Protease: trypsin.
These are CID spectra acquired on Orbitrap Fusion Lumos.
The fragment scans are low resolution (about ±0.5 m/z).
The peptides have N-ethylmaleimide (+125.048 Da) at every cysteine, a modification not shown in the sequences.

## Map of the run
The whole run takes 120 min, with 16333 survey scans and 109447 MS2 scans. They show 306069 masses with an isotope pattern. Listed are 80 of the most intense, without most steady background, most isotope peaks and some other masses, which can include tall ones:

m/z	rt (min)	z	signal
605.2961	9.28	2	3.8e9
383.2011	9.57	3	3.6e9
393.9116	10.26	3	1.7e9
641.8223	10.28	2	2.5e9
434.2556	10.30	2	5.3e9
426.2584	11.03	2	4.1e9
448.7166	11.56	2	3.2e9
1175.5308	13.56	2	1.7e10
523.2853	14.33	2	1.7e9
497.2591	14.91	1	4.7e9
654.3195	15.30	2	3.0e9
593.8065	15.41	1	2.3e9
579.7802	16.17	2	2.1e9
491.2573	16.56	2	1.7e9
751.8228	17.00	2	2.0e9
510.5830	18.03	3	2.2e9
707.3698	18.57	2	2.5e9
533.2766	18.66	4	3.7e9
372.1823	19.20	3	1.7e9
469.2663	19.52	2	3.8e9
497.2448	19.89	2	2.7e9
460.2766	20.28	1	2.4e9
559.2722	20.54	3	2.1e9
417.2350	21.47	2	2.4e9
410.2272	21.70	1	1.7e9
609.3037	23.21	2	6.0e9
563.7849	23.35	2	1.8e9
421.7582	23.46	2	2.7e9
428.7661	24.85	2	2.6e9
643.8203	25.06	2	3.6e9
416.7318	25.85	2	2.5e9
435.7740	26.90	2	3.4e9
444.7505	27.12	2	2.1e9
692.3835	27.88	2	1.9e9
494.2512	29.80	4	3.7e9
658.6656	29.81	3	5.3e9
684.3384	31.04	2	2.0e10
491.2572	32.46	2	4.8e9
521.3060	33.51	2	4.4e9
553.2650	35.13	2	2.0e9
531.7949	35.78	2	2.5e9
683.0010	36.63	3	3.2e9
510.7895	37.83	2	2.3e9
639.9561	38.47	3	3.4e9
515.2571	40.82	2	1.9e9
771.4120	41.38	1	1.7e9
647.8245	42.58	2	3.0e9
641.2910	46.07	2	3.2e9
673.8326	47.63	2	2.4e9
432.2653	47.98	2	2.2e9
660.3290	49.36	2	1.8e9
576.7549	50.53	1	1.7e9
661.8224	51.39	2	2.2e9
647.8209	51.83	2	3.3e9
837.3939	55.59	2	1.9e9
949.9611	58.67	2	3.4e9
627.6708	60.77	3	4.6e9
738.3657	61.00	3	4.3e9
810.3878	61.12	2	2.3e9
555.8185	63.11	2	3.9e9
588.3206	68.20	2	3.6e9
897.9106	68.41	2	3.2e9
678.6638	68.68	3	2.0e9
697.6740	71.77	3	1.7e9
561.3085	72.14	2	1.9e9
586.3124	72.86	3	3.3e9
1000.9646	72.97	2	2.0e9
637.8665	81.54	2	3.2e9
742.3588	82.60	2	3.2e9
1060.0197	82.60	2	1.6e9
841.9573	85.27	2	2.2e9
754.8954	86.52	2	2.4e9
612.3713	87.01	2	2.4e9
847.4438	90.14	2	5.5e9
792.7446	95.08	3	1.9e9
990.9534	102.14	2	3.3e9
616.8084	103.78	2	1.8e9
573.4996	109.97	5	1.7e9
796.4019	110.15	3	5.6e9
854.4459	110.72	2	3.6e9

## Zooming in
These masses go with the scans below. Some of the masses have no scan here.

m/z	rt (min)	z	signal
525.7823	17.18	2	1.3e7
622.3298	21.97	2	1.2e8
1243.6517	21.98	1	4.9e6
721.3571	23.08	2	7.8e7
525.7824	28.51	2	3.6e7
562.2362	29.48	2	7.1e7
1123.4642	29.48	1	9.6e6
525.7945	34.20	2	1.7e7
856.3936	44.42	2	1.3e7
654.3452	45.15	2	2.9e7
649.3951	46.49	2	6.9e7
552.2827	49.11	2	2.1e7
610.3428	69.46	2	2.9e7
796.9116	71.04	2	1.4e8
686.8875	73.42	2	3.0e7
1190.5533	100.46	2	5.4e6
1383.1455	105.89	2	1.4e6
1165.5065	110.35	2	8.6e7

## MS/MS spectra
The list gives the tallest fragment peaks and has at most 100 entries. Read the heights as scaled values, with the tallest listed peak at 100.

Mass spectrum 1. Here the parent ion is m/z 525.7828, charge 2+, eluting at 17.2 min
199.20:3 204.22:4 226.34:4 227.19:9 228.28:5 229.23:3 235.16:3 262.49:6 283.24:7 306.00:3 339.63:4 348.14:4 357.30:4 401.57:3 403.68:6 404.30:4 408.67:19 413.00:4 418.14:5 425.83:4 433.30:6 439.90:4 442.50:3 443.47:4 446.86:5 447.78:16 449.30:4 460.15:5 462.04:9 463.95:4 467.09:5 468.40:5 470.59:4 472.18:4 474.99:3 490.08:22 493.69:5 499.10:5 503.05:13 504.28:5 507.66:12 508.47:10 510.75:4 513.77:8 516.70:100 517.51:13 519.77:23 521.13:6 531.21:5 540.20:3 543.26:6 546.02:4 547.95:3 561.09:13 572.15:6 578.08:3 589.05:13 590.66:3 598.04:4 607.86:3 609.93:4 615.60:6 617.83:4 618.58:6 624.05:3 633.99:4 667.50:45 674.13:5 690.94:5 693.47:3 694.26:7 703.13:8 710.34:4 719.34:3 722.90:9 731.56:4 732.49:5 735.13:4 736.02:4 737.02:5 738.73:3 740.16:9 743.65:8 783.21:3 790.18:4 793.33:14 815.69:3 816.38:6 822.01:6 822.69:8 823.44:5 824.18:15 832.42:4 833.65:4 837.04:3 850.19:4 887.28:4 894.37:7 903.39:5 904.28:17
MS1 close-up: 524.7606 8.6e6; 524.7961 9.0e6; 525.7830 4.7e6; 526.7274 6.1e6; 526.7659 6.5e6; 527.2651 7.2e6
Possible identities:
#1 FSLNVSQGAK: almost certain
Matched peaks: 408.67 (y8^2), 462.04 (b4), 490.08 (y5), 516.70 (precursor-H2O^2), 561.09 (b5), 572.15 (y6-NH3), 589.05 (y6), 703.13 (y7), 887.28 (b9-NH3), 903.39 (y9), 904.28 (b9)

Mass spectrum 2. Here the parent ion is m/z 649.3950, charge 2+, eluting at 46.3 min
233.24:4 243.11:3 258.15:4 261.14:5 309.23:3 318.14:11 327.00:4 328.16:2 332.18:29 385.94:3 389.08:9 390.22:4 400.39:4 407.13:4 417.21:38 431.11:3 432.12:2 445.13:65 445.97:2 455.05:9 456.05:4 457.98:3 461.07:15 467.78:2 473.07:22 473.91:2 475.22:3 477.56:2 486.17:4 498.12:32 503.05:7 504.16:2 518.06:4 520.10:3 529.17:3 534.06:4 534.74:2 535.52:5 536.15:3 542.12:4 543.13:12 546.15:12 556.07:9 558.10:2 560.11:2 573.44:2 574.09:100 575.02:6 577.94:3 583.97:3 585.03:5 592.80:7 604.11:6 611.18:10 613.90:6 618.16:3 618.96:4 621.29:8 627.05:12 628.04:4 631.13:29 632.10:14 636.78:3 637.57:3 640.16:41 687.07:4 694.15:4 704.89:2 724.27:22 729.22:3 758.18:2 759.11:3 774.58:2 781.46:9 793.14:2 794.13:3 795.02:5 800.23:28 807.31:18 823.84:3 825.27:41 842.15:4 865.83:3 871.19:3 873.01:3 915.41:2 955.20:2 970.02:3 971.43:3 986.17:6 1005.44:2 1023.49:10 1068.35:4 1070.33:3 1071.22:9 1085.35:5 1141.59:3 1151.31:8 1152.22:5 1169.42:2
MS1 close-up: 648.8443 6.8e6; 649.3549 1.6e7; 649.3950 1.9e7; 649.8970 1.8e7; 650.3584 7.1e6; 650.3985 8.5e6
Possible identities:
#1 RLIDIITPTQK: almost certain
Matched peaks: 455.05 (y4-H2O), 473.07 (y4), 473.91 (y4+i), 498.12 (b4), 556.07 (y5-H2O), 574.09 (y5), 575.02 (y5+i), 611.18 (b5), 640.16 (precursor-H2O^2), 724.27 (b6), 800.23 (y7), 807.31 (b7-H2O), 825.27 (b7), 915.41 (y8), 1005.44 (b9-H2O), 1023.49 (b9), 1141.59 (y10)

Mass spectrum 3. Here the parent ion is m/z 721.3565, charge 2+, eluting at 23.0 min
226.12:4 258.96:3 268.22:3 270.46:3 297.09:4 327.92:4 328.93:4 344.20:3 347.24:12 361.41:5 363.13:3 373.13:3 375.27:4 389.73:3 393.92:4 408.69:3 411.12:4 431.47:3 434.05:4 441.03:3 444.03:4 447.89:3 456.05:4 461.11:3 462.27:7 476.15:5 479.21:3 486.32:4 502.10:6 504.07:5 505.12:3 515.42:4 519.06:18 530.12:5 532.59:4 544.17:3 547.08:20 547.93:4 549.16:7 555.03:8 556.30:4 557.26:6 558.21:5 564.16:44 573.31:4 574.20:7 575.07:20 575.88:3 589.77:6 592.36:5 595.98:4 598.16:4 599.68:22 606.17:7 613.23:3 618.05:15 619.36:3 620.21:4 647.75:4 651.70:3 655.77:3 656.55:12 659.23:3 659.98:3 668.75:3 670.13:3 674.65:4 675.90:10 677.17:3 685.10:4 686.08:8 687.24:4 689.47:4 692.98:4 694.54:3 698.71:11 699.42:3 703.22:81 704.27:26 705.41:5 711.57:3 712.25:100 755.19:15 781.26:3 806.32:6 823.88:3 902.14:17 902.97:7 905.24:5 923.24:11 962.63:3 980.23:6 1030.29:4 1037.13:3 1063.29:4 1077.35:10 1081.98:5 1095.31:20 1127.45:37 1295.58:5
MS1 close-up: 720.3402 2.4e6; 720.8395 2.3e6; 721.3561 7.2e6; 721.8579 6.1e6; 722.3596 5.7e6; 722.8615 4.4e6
Possible identities:
#1 ENAPQFHVGDTVK: almost certain
Matched peaks: 297.09 (b3-H2O), 347.24 (y3), 393.92 (b4-H2O), 444.03 (y4-H2O), 502.10 (y5-NH3), 519.06 (y5), 555.03 (y10-H2O^2), 564.16 (y10^2), 599.68 (y11^2), 618.05 (y6), 656.55 (y12^2), 670.13 (b6-NH3), 712.25 (precursor-H2O^2), 755.19 (y7), 902.14 (y8), 902.97 (y8+i), 905.24 (b8-H2O), 923.24 (b8), 980.23 (b9), 1030.29 (y9), 1077.35 (b10-H2O), 1095.31 (b10), 1127.45 (y10)

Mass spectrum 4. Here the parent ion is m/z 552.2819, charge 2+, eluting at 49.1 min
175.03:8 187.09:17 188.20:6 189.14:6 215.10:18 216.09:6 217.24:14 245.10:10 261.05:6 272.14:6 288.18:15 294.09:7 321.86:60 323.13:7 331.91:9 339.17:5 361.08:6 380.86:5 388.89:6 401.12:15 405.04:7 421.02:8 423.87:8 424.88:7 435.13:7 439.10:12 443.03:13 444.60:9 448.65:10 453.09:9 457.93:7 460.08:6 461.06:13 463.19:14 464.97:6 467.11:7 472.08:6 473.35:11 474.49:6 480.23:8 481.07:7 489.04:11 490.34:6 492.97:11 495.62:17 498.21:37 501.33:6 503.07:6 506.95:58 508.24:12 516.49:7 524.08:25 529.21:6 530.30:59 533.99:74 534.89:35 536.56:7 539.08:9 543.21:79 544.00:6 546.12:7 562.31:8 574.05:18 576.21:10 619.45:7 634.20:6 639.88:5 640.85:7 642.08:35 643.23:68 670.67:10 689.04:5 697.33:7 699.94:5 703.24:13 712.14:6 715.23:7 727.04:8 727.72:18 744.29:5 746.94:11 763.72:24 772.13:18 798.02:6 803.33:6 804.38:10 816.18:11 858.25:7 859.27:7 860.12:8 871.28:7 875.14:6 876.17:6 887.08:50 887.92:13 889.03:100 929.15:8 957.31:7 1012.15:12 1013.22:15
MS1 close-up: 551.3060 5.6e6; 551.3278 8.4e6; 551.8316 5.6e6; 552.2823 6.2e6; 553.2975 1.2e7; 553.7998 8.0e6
Possible identities:
#1 TDDEIELLR: almost certain
Matched peaks: 175.03 (y1), 288.18 (y2), 321.86 (y5^2), 331.91 (b3), 401.12 (y3), 443.03 (b4-H2O), 461.06 (b4), 530.30 (y4), 543.21 (precursor-H2O^2), 574.05 (b5), 643.23 (y5), 703.24 (b6), 772.13 (y6), 816.18 (b7), 887.08 (y7), 887.92 (y7+i), 929.15 (b8)

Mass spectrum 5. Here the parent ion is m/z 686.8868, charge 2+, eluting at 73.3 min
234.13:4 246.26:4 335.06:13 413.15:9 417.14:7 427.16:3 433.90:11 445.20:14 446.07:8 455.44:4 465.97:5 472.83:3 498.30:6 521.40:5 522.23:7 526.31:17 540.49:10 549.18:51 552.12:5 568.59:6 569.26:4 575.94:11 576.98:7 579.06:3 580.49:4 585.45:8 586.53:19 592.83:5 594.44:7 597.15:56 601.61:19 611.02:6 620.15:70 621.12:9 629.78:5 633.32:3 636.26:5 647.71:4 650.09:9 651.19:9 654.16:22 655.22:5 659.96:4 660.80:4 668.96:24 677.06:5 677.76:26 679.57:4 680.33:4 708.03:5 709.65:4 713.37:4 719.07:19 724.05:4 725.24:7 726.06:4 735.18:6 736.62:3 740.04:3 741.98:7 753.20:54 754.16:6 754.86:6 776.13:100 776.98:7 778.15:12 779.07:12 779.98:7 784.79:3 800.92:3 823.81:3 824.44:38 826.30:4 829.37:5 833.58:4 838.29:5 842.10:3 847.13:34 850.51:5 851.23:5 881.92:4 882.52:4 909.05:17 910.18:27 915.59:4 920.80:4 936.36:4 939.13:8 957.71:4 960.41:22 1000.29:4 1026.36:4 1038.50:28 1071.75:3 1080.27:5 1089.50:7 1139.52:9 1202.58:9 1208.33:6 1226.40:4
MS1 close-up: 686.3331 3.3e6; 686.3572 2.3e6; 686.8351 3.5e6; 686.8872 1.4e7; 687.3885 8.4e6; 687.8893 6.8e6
Possible identities:
#1 AVLELAGVADVTSK: almost certain
Matched peaks: 234.13 (y2), 335.06 (y3), 413.15 (b4), 417.14 (y4-NH3), 433.90 (y4), 526.31 (b5), 549.18 (y5), 569.26 (a6), 597.15 (b6), 601.61 (y12^2), 620.15 (y6), 621.12 (y6+i), 636.26 (b7-H2O), 651.19 (y13^2), 654.16 (b7), 655.22 (b7+i), 677.76 (precursor-H2O^2), 719.07 (y7), 735.18 (b8-H2O), 753.20 (b8), 754.16 (b8+i), 776.13 (y8), 776.98 (y8+i), 824.44 (b9), 847.13 (y9), 960.41 (y10), 1038.50 (b11), 1089.50 (y11), 1139.52 (b12), 1202.58 (y12), 1226.40 (b13)

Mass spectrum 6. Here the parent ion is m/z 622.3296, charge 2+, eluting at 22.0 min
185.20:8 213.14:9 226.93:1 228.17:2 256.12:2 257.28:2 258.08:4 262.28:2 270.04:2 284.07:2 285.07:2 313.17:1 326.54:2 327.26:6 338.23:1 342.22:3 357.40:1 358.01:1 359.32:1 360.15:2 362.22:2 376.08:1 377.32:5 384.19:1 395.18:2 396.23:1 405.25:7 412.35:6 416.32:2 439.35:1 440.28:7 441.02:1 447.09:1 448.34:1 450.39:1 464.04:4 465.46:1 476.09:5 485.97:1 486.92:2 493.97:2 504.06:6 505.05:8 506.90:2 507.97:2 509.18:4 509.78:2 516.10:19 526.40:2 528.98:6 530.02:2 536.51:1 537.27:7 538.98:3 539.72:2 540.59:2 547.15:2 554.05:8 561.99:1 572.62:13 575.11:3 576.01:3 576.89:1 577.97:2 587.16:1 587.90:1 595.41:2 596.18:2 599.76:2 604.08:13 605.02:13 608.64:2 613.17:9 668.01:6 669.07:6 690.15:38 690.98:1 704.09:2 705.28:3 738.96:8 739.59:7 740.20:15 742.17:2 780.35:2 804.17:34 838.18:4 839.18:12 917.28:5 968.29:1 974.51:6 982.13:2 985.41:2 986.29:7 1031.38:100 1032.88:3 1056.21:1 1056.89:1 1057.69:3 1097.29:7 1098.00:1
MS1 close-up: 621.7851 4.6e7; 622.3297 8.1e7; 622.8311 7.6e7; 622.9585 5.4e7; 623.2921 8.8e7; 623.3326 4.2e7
Possible identities:
#1 VIGGLNPESTEK: almost certain
Matched peaks: 185.20 (a2), 213.14 (b2), 258.08 (y2-H2O), 270.04 (b3), 327.26 (b4), 360.15 (y3-NH3), 440.28 (b5), 464.04 (y4), 516.10 (y10^2), 537.27 (b6-NH3), 554.05 (b6), 572.62 (y11^2), 575.11 (y5-H2O), 613.17 (precursor-H2O^2), 690.15 (y6), 690.98 (y6+i), 780.35 (b8), 804.17 (y7), 839.18 (a9), 917.28 (y8), 974.51 (y9), 1031.38 (y10), 1097.29 (b11)

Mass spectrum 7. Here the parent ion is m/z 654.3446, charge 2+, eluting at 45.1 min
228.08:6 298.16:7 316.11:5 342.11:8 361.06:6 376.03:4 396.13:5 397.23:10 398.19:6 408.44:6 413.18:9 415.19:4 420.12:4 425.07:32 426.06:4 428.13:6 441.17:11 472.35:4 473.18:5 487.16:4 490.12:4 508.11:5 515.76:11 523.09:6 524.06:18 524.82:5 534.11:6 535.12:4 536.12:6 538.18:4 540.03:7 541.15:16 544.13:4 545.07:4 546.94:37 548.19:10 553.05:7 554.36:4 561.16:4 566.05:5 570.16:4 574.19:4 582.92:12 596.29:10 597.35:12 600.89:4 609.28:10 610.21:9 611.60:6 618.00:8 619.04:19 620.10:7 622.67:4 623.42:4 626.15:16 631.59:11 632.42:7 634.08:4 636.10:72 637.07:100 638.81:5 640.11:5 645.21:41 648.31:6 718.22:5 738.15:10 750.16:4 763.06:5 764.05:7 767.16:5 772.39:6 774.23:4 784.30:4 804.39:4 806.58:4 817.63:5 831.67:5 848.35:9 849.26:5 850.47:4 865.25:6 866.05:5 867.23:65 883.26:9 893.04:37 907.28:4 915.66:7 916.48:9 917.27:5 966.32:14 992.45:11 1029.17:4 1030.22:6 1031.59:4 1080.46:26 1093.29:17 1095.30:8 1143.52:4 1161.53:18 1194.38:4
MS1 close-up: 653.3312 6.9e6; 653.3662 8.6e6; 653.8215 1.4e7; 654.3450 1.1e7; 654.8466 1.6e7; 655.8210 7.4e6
Possible identities:
#1 LNNVETLVYDK: almost certain
Matched peaks: 228.08 (b2), 342.11 (b3), 413.18 (a4), 425.07 (y3), 426.06 (y3+i), 441.17 (b4), 524.06 (y4), 553.05 (b5-NH3), 570.16 (b5), 637.07 (y5), 645.21 (precursor-H2O^2), 738.15 (y6), 767.16 (b7-NH3), 784.30 (b7), 865.25 (b8-H2O), 867.23 (y7), 883.26 (b8), 966.32 (y8), 1080.46 (y9), 1143.52 (b10-H2O), 1161.53 (b10), 1194.38 (y10)

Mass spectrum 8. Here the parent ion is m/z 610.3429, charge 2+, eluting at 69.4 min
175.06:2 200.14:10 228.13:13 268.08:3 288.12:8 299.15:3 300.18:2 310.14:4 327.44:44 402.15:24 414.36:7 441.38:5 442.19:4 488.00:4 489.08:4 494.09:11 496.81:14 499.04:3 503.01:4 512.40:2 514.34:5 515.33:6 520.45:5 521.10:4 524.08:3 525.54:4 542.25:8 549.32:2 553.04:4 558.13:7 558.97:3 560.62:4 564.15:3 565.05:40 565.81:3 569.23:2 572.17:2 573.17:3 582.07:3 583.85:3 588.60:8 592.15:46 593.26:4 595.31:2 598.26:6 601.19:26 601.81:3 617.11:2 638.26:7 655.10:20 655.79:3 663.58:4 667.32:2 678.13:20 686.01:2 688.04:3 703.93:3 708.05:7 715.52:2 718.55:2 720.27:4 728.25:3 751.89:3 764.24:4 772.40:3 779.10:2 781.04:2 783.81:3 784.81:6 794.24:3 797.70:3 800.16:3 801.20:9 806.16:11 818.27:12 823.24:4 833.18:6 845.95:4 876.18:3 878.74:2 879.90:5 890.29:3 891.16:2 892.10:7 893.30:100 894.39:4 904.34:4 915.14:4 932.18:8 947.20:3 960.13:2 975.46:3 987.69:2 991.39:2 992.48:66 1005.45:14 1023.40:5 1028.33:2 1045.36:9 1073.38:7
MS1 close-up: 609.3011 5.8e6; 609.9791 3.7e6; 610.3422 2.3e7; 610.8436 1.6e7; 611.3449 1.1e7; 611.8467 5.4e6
Possible identities:
#1 NLVSQLYNIR: almost certain
Matched peaks: 175.06 (y1), 200.14 (a2), 228.13 (b2), 288.12 (y2), 299.15 (a3), 310.14 (b3-NH3), 402.15 (y3), 496.81 (y8^2), 524.08 (b5-H2O), 542.25 (b5), 565.05 (y4), 601.19 (precursor-H2O^2), 638.26 (b6-NH3), 655.10 (b6), 678.13 (y5), 801.20 (b7-NH3), 806.16 (y6), 818.27 (b7), 893.30 (y7), 894.39 (y7+i), 932.18 (b8), 992.48 (y8), 1045.36 (b9)

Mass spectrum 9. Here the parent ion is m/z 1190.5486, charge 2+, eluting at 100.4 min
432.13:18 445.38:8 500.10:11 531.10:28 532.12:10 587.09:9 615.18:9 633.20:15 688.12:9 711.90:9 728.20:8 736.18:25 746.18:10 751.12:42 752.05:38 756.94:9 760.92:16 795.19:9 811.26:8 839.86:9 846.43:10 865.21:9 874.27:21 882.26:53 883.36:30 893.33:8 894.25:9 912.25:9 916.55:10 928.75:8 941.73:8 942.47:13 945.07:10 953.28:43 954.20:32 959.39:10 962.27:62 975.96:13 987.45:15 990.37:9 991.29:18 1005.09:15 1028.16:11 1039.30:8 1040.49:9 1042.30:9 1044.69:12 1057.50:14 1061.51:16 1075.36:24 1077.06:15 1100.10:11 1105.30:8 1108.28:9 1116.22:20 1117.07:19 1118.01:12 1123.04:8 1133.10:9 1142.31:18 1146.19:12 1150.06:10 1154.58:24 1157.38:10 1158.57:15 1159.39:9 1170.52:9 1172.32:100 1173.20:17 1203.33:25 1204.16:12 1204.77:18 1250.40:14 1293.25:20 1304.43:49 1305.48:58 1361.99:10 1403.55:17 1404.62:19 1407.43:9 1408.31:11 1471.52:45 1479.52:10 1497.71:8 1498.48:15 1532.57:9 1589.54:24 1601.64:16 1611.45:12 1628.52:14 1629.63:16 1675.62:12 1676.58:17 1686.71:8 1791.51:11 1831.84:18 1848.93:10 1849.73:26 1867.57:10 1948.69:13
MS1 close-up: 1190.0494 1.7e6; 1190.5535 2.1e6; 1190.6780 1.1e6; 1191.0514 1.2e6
Possible identities:
#1 GSLISMDSGQVTSYAMGYVQER isolated at M+1: almost certain
Matched peaks: 432.13 (y3), 531.10 (y4), 532.12 (y4+i), 751.12 (y6), 865.21 (y7-NH3), 882.26 (y7), 883.36 (y7+i), 953.28 (y8), 954.20 (y8+i), 1061.51 (y19^2), 1075.36 (b11), 1116.22 (y9), 1203.33 (y10), 1204.16 (y10+i), 1304.43 (y11), 1403.55 (y12), 1479.52 (b15-H2O), 1611.45 (b16-NH3), 1628.52 (b16), 1629.63 (b16+i), 1675.62 (y15)

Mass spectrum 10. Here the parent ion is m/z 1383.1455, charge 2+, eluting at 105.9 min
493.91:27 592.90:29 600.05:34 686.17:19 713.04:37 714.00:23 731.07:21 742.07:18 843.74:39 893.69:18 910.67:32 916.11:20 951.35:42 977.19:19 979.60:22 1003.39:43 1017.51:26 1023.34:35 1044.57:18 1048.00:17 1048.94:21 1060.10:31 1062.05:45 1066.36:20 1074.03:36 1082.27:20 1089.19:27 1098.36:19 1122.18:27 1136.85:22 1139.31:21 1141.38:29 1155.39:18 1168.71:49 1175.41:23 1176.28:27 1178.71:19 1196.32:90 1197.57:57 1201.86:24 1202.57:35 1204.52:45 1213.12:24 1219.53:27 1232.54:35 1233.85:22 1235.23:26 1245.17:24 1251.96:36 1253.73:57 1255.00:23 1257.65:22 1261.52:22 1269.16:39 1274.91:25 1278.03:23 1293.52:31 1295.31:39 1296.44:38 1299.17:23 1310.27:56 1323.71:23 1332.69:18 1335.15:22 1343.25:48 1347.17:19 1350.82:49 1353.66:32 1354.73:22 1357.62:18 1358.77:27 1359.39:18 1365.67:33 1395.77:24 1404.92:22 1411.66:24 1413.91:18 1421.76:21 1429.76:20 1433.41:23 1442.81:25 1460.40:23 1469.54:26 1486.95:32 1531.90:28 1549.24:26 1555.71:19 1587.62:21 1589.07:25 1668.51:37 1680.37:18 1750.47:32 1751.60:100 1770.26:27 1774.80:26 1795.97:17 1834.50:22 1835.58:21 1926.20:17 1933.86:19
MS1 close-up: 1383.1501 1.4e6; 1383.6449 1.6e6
Possible identities: none found

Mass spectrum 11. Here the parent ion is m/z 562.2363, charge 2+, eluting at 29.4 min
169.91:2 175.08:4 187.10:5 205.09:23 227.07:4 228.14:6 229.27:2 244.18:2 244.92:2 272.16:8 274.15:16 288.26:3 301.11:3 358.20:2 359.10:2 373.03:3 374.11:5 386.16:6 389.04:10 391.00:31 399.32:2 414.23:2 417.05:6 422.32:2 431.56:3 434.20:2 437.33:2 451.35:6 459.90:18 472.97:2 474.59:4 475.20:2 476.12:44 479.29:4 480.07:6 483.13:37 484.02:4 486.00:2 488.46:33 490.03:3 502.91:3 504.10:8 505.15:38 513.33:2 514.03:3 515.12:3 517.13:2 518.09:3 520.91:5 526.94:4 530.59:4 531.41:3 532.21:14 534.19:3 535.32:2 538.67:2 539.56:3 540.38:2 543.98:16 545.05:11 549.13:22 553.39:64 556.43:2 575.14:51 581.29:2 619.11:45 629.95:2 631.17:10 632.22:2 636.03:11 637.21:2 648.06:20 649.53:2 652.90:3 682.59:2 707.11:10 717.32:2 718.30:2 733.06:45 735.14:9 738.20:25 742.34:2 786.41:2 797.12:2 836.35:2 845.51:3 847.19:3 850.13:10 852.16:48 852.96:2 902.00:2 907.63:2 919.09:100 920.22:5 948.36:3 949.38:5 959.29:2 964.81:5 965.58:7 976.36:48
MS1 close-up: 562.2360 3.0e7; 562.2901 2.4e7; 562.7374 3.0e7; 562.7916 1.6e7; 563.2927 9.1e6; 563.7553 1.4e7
Possible identities:
#1 RMEAMNWGE: almost certain
Matched peaks: 205.09 (y2), 373.03 (y3-H2O), 389.04 (a3), 391.00 (y3), 417.05 (b3), 505.15 (y4), 553.39 (precursor-H2O^2), 619.11 (b5), 636.03 (y5), 637.21 (y5+i), 707.11 (y6), 733.06 (b6), 919.09 (b7), 920.22 (b7+i), 976.36 (b8)

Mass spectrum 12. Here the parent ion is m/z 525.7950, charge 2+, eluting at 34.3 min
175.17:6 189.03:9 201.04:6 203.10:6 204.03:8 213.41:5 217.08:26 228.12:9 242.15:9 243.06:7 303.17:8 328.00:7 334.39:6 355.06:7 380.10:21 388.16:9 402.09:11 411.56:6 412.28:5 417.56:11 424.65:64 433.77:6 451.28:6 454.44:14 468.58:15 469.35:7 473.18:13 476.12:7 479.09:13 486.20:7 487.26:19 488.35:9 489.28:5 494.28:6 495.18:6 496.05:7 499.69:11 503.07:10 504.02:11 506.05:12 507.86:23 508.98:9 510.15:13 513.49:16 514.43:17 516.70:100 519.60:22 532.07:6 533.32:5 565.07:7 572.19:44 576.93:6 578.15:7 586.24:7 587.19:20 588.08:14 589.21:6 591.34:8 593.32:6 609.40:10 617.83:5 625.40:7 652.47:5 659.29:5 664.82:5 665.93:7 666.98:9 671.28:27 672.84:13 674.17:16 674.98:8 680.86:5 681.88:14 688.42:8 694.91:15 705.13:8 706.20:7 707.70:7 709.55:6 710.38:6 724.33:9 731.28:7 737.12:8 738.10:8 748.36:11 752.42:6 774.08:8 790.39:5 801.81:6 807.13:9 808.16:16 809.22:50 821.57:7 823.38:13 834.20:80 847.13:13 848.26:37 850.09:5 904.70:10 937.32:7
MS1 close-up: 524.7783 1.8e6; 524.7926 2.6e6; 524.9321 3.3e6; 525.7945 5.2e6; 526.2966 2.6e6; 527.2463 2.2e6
Possible identities:
#1 SEYVVAVVGK: almost certain
Matched peaks: 189.03 (a2), 204.03 (y2), 217.08 (b2), 303.17 (y3), 380.10 (b3), 402.09 (y4), 473.18 (y5), 479.09 (b4), 516.70 (precursor-H2O^2), 572.19 (y6), 578.15 (b5), 671.28 (y7), 748.36 (b7), 834.20 (y8), 847.13 (b8)

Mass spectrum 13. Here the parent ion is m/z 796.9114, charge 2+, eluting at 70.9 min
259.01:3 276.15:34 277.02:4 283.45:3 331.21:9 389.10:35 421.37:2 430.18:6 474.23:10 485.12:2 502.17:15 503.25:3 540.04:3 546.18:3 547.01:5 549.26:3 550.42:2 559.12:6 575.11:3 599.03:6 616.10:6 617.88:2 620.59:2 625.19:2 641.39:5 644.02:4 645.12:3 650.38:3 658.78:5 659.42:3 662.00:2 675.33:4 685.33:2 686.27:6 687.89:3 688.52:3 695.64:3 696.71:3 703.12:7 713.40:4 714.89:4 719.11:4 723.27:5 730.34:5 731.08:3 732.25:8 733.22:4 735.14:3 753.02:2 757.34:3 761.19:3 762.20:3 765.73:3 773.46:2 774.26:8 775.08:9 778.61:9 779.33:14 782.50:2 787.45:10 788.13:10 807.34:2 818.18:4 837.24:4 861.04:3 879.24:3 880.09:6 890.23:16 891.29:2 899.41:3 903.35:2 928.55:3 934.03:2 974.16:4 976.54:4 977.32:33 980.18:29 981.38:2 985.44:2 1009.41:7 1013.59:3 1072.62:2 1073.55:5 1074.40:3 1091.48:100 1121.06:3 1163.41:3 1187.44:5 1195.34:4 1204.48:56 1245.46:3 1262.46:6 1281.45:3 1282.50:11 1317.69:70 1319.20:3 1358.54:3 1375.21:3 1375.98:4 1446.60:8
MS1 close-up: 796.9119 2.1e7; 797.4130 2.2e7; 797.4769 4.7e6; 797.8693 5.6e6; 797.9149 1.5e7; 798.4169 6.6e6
Possible identities:
#1 FQLINSDSEEVLAK: almost certain
Matched peaks: 259.01 (b2-NH3), 276.15 (b2), 331.21 (y3), 389.10 (b3), 430.18 (y4), 474.23 (a4), 485.12 (b4-NH3), 502.17 (b4), 503.25 (b4+i), 559.12 (y5), 616.10 (b5), 675.33 (a6), 685.33 (b6-H2O), 686.27 (b6-NH3), 703.12 (b6), 757.34 (y7-H2O), 775.08 (y7), 787.45 (precursor-H2O^2), 818.18 (b7), 890.23 (y8), 891.29 (y8+i), 977.32 (y9), 1091.48 (y10), 1163.41 (b10), 1187.44 (y11-NH3), 1204.48 (y11), 1245.46 (b11-NH3), 1262.46 (b11), 1317.69 (y12), 1358.54 (b12-NH3), 1446.60 (b13)

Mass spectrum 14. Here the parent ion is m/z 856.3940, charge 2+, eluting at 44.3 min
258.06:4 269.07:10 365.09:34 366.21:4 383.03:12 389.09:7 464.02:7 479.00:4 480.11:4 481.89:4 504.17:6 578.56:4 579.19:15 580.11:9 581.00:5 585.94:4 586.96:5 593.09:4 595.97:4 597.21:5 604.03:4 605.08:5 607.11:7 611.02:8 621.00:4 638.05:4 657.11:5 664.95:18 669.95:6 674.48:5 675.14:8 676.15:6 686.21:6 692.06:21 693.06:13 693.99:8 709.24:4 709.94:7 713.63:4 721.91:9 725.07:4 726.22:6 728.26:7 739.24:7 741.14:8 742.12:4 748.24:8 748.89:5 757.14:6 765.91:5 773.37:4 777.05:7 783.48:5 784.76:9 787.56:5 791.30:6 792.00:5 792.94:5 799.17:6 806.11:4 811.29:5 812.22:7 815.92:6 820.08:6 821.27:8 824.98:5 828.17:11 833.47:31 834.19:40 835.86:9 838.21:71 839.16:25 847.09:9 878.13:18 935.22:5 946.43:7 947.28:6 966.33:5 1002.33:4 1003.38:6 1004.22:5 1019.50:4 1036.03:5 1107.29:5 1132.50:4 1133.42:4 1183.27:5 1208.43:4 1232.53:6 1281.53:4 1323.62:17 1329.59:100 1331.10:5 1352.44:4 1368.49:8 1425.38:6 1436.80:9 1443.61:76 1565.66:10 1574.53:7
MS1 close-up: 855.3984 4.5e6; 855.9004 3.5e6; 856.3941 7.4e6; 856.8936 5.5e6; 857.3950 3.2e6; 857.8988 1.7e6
Possible identities:
#1 HMNPCGIGTATDIEK: almost certain
Matched peaks: 258.06 (y2-H2O), 269.07 (b2), 365.09 (b3-H2O), 383.03 (b3), 504.17 (y4), 748.24 (b6-NH3), 834.19 (y8), 847.09 (precursor-H2O^2), 878.13 (b7), 935.22 (b8), 1019.50 (b9-NH3), 1107.29 (b10), 1208.43 (b11), 1232.53 (y11), 1323.62 (b12), 1329.59 (y12), 1436.80 (b13), 1443.61 (y13), 1565.66 (b14), 1574.53 (y14)

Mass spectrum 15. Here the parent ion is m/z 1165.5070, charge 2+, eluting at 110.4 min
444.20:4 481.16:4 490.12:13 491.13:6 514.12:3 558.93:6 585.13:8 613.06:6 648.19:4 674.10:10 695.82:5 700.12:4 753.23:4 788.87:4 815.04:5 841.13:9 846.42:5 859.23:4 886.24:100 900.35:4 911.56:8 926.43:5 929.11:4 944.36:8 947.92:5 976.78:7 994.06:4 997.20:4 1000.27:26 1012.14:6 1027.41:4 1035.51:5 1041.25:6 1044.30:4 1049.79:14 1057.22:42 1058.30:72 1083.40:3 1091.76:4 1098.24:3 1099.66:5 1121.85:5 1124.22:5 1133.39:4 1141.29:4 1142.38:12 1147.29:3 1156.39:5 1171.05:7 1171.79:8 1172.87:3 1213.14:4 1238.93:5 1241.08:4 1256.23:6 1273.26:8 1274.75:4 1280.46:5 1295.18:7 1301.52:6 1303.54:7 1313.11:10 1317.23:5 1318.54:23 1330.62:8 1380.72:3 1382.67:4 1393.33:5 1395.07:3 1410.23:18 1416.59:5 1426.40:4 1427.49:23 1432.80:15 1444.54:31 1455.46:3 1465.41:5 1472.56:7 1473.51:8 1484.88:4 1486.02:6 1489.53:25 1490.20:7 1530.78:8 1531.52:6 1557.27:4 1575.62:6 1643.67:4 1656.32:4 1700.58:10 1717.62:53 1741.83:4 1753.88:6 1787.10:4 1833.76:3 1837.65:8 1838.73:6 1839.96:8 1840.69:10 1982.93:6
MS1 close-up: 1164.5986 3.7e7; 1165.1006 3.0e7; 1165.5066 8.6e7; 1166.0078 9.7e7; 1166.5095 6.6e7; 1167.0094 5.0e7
Possible identities:
#1 DVCGLCGNFNGNPDDDLALK: almost certain
Matched peaks: 444.20 (y4), 585.13 (a5), 613.06 (b5), 674.10 (y6), 841.13 (b6), 859.23 (y15^2), 886.24 (y8), 944.36 (y17^2), 1000.27 (y9), 1012.14 (b8), 1049.79 (y18-H2O^2 or y18-NH3^2), 1057.22 (y10), 1058.30 (y18^2), 1141.29 (b9-H2O), 1142.38 (b9-NH3), 1256.23 (b10-NH3), 1273.26 (b10), 1301.52 (y12-NH3), 1318.54 (y12), 1426.40 (b12-H2O), 1427.49 (b12-NH3), 1432.80 (y13), 1444.54 (b12), 1472.56 (y14-NH3), 1489.53 (y14), 1700.58 (y15-NH3), 1717.62 (y15)

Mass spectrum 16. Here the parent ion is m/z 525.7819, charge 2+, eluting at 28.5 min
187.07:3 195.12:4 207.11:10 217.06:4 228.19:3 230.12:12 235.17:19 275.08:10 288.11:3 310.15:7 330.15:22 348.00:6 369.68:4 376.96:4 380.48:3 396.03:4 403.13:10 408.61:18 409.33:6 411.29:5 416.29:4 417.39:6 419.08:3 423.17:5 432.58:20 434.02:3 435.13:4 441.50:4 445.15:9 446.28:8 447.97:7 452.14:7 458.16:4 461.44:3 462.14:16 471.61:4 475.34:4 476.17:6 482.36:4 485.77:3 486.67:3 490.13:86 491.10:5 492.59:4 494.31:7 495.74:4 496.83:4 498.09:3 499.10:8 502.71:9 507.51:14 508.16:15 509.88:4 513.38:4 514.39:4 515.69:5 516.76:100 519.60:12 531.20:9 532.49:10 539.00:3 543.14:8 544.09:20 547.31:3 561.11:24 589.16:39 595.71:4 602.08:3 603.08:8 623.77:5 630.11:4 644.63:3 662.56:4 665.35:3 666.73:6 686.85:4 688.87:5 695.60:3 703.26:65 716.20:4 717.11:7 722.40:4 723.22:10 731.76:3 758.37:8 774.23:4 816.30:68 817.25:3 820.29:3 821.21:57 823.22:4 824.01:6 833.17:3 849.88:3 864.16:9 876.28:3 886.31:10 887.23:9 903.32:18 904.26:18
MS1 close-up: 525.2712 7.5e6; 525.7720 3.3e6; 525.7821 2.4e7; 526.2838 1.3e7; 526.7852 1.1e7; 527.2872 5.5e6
Same precursor as scan 1, but 11 min later. Shared peaks include scan 1's b4, b5, y5, y6, y7, y8^2 and y9.
Possible identities:
#1 FSLNVSQGAK: almost certain
Matched peaks: 207.11 (a2), 217.06 (b2-H2O), 275.08 (y3), 330.15 (b3-H2O), 348.00 (b3), 403.13 (y4), 408.61 (y8^2), 445.15 (b4-NH3), 462.14 (b4), 490.13 (y5), 491.10 (y5+i), 516.76 (precursor-H2O^2), 543.14 (b5-H2O), 544.09 (b5-NH3), 561.11 (b5), 589.16 (y6), 703.26 (y7), 816.30 (y8), 817.25 (y8+i), 886.31 (b9-H2O or y9-NH3), 903.32 (y9)

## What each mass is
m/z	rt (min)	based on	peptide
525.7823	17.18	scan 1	FSLNVSQGAK
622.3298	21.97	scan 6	VIGGLNPESTEK
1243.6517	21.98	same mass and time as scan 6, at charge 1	VIGGLNPESTEK
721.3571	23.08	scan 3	ENAPQFHVGDTVK
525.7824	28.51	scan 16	FSLNVSQGAK
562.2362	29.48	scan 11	RMEAMNWGE
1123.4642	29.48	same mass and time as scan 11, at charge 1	RMEAMNWGE
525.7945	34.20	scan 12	SEYVVAVVGK
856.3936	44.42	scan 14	HMNPCGIGTATDIEK
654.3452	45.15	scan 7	LNNVETLVYDK
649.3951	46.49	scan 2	RLIDIITPTQK
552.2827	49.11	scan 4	TDDEIELLR
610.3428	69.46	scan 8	NLVSQLYNIR
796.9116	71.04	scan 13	FQLINSDSEEVLAK
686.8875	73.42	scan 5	AVLELAGVADVTSK
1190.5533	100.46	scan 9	GSLISMDSGQVTSYAMGYVQER isolated at M+1
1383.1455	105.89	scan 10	not assigned
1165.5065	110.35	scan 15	DVCGLCGNFNGNPDDDLALK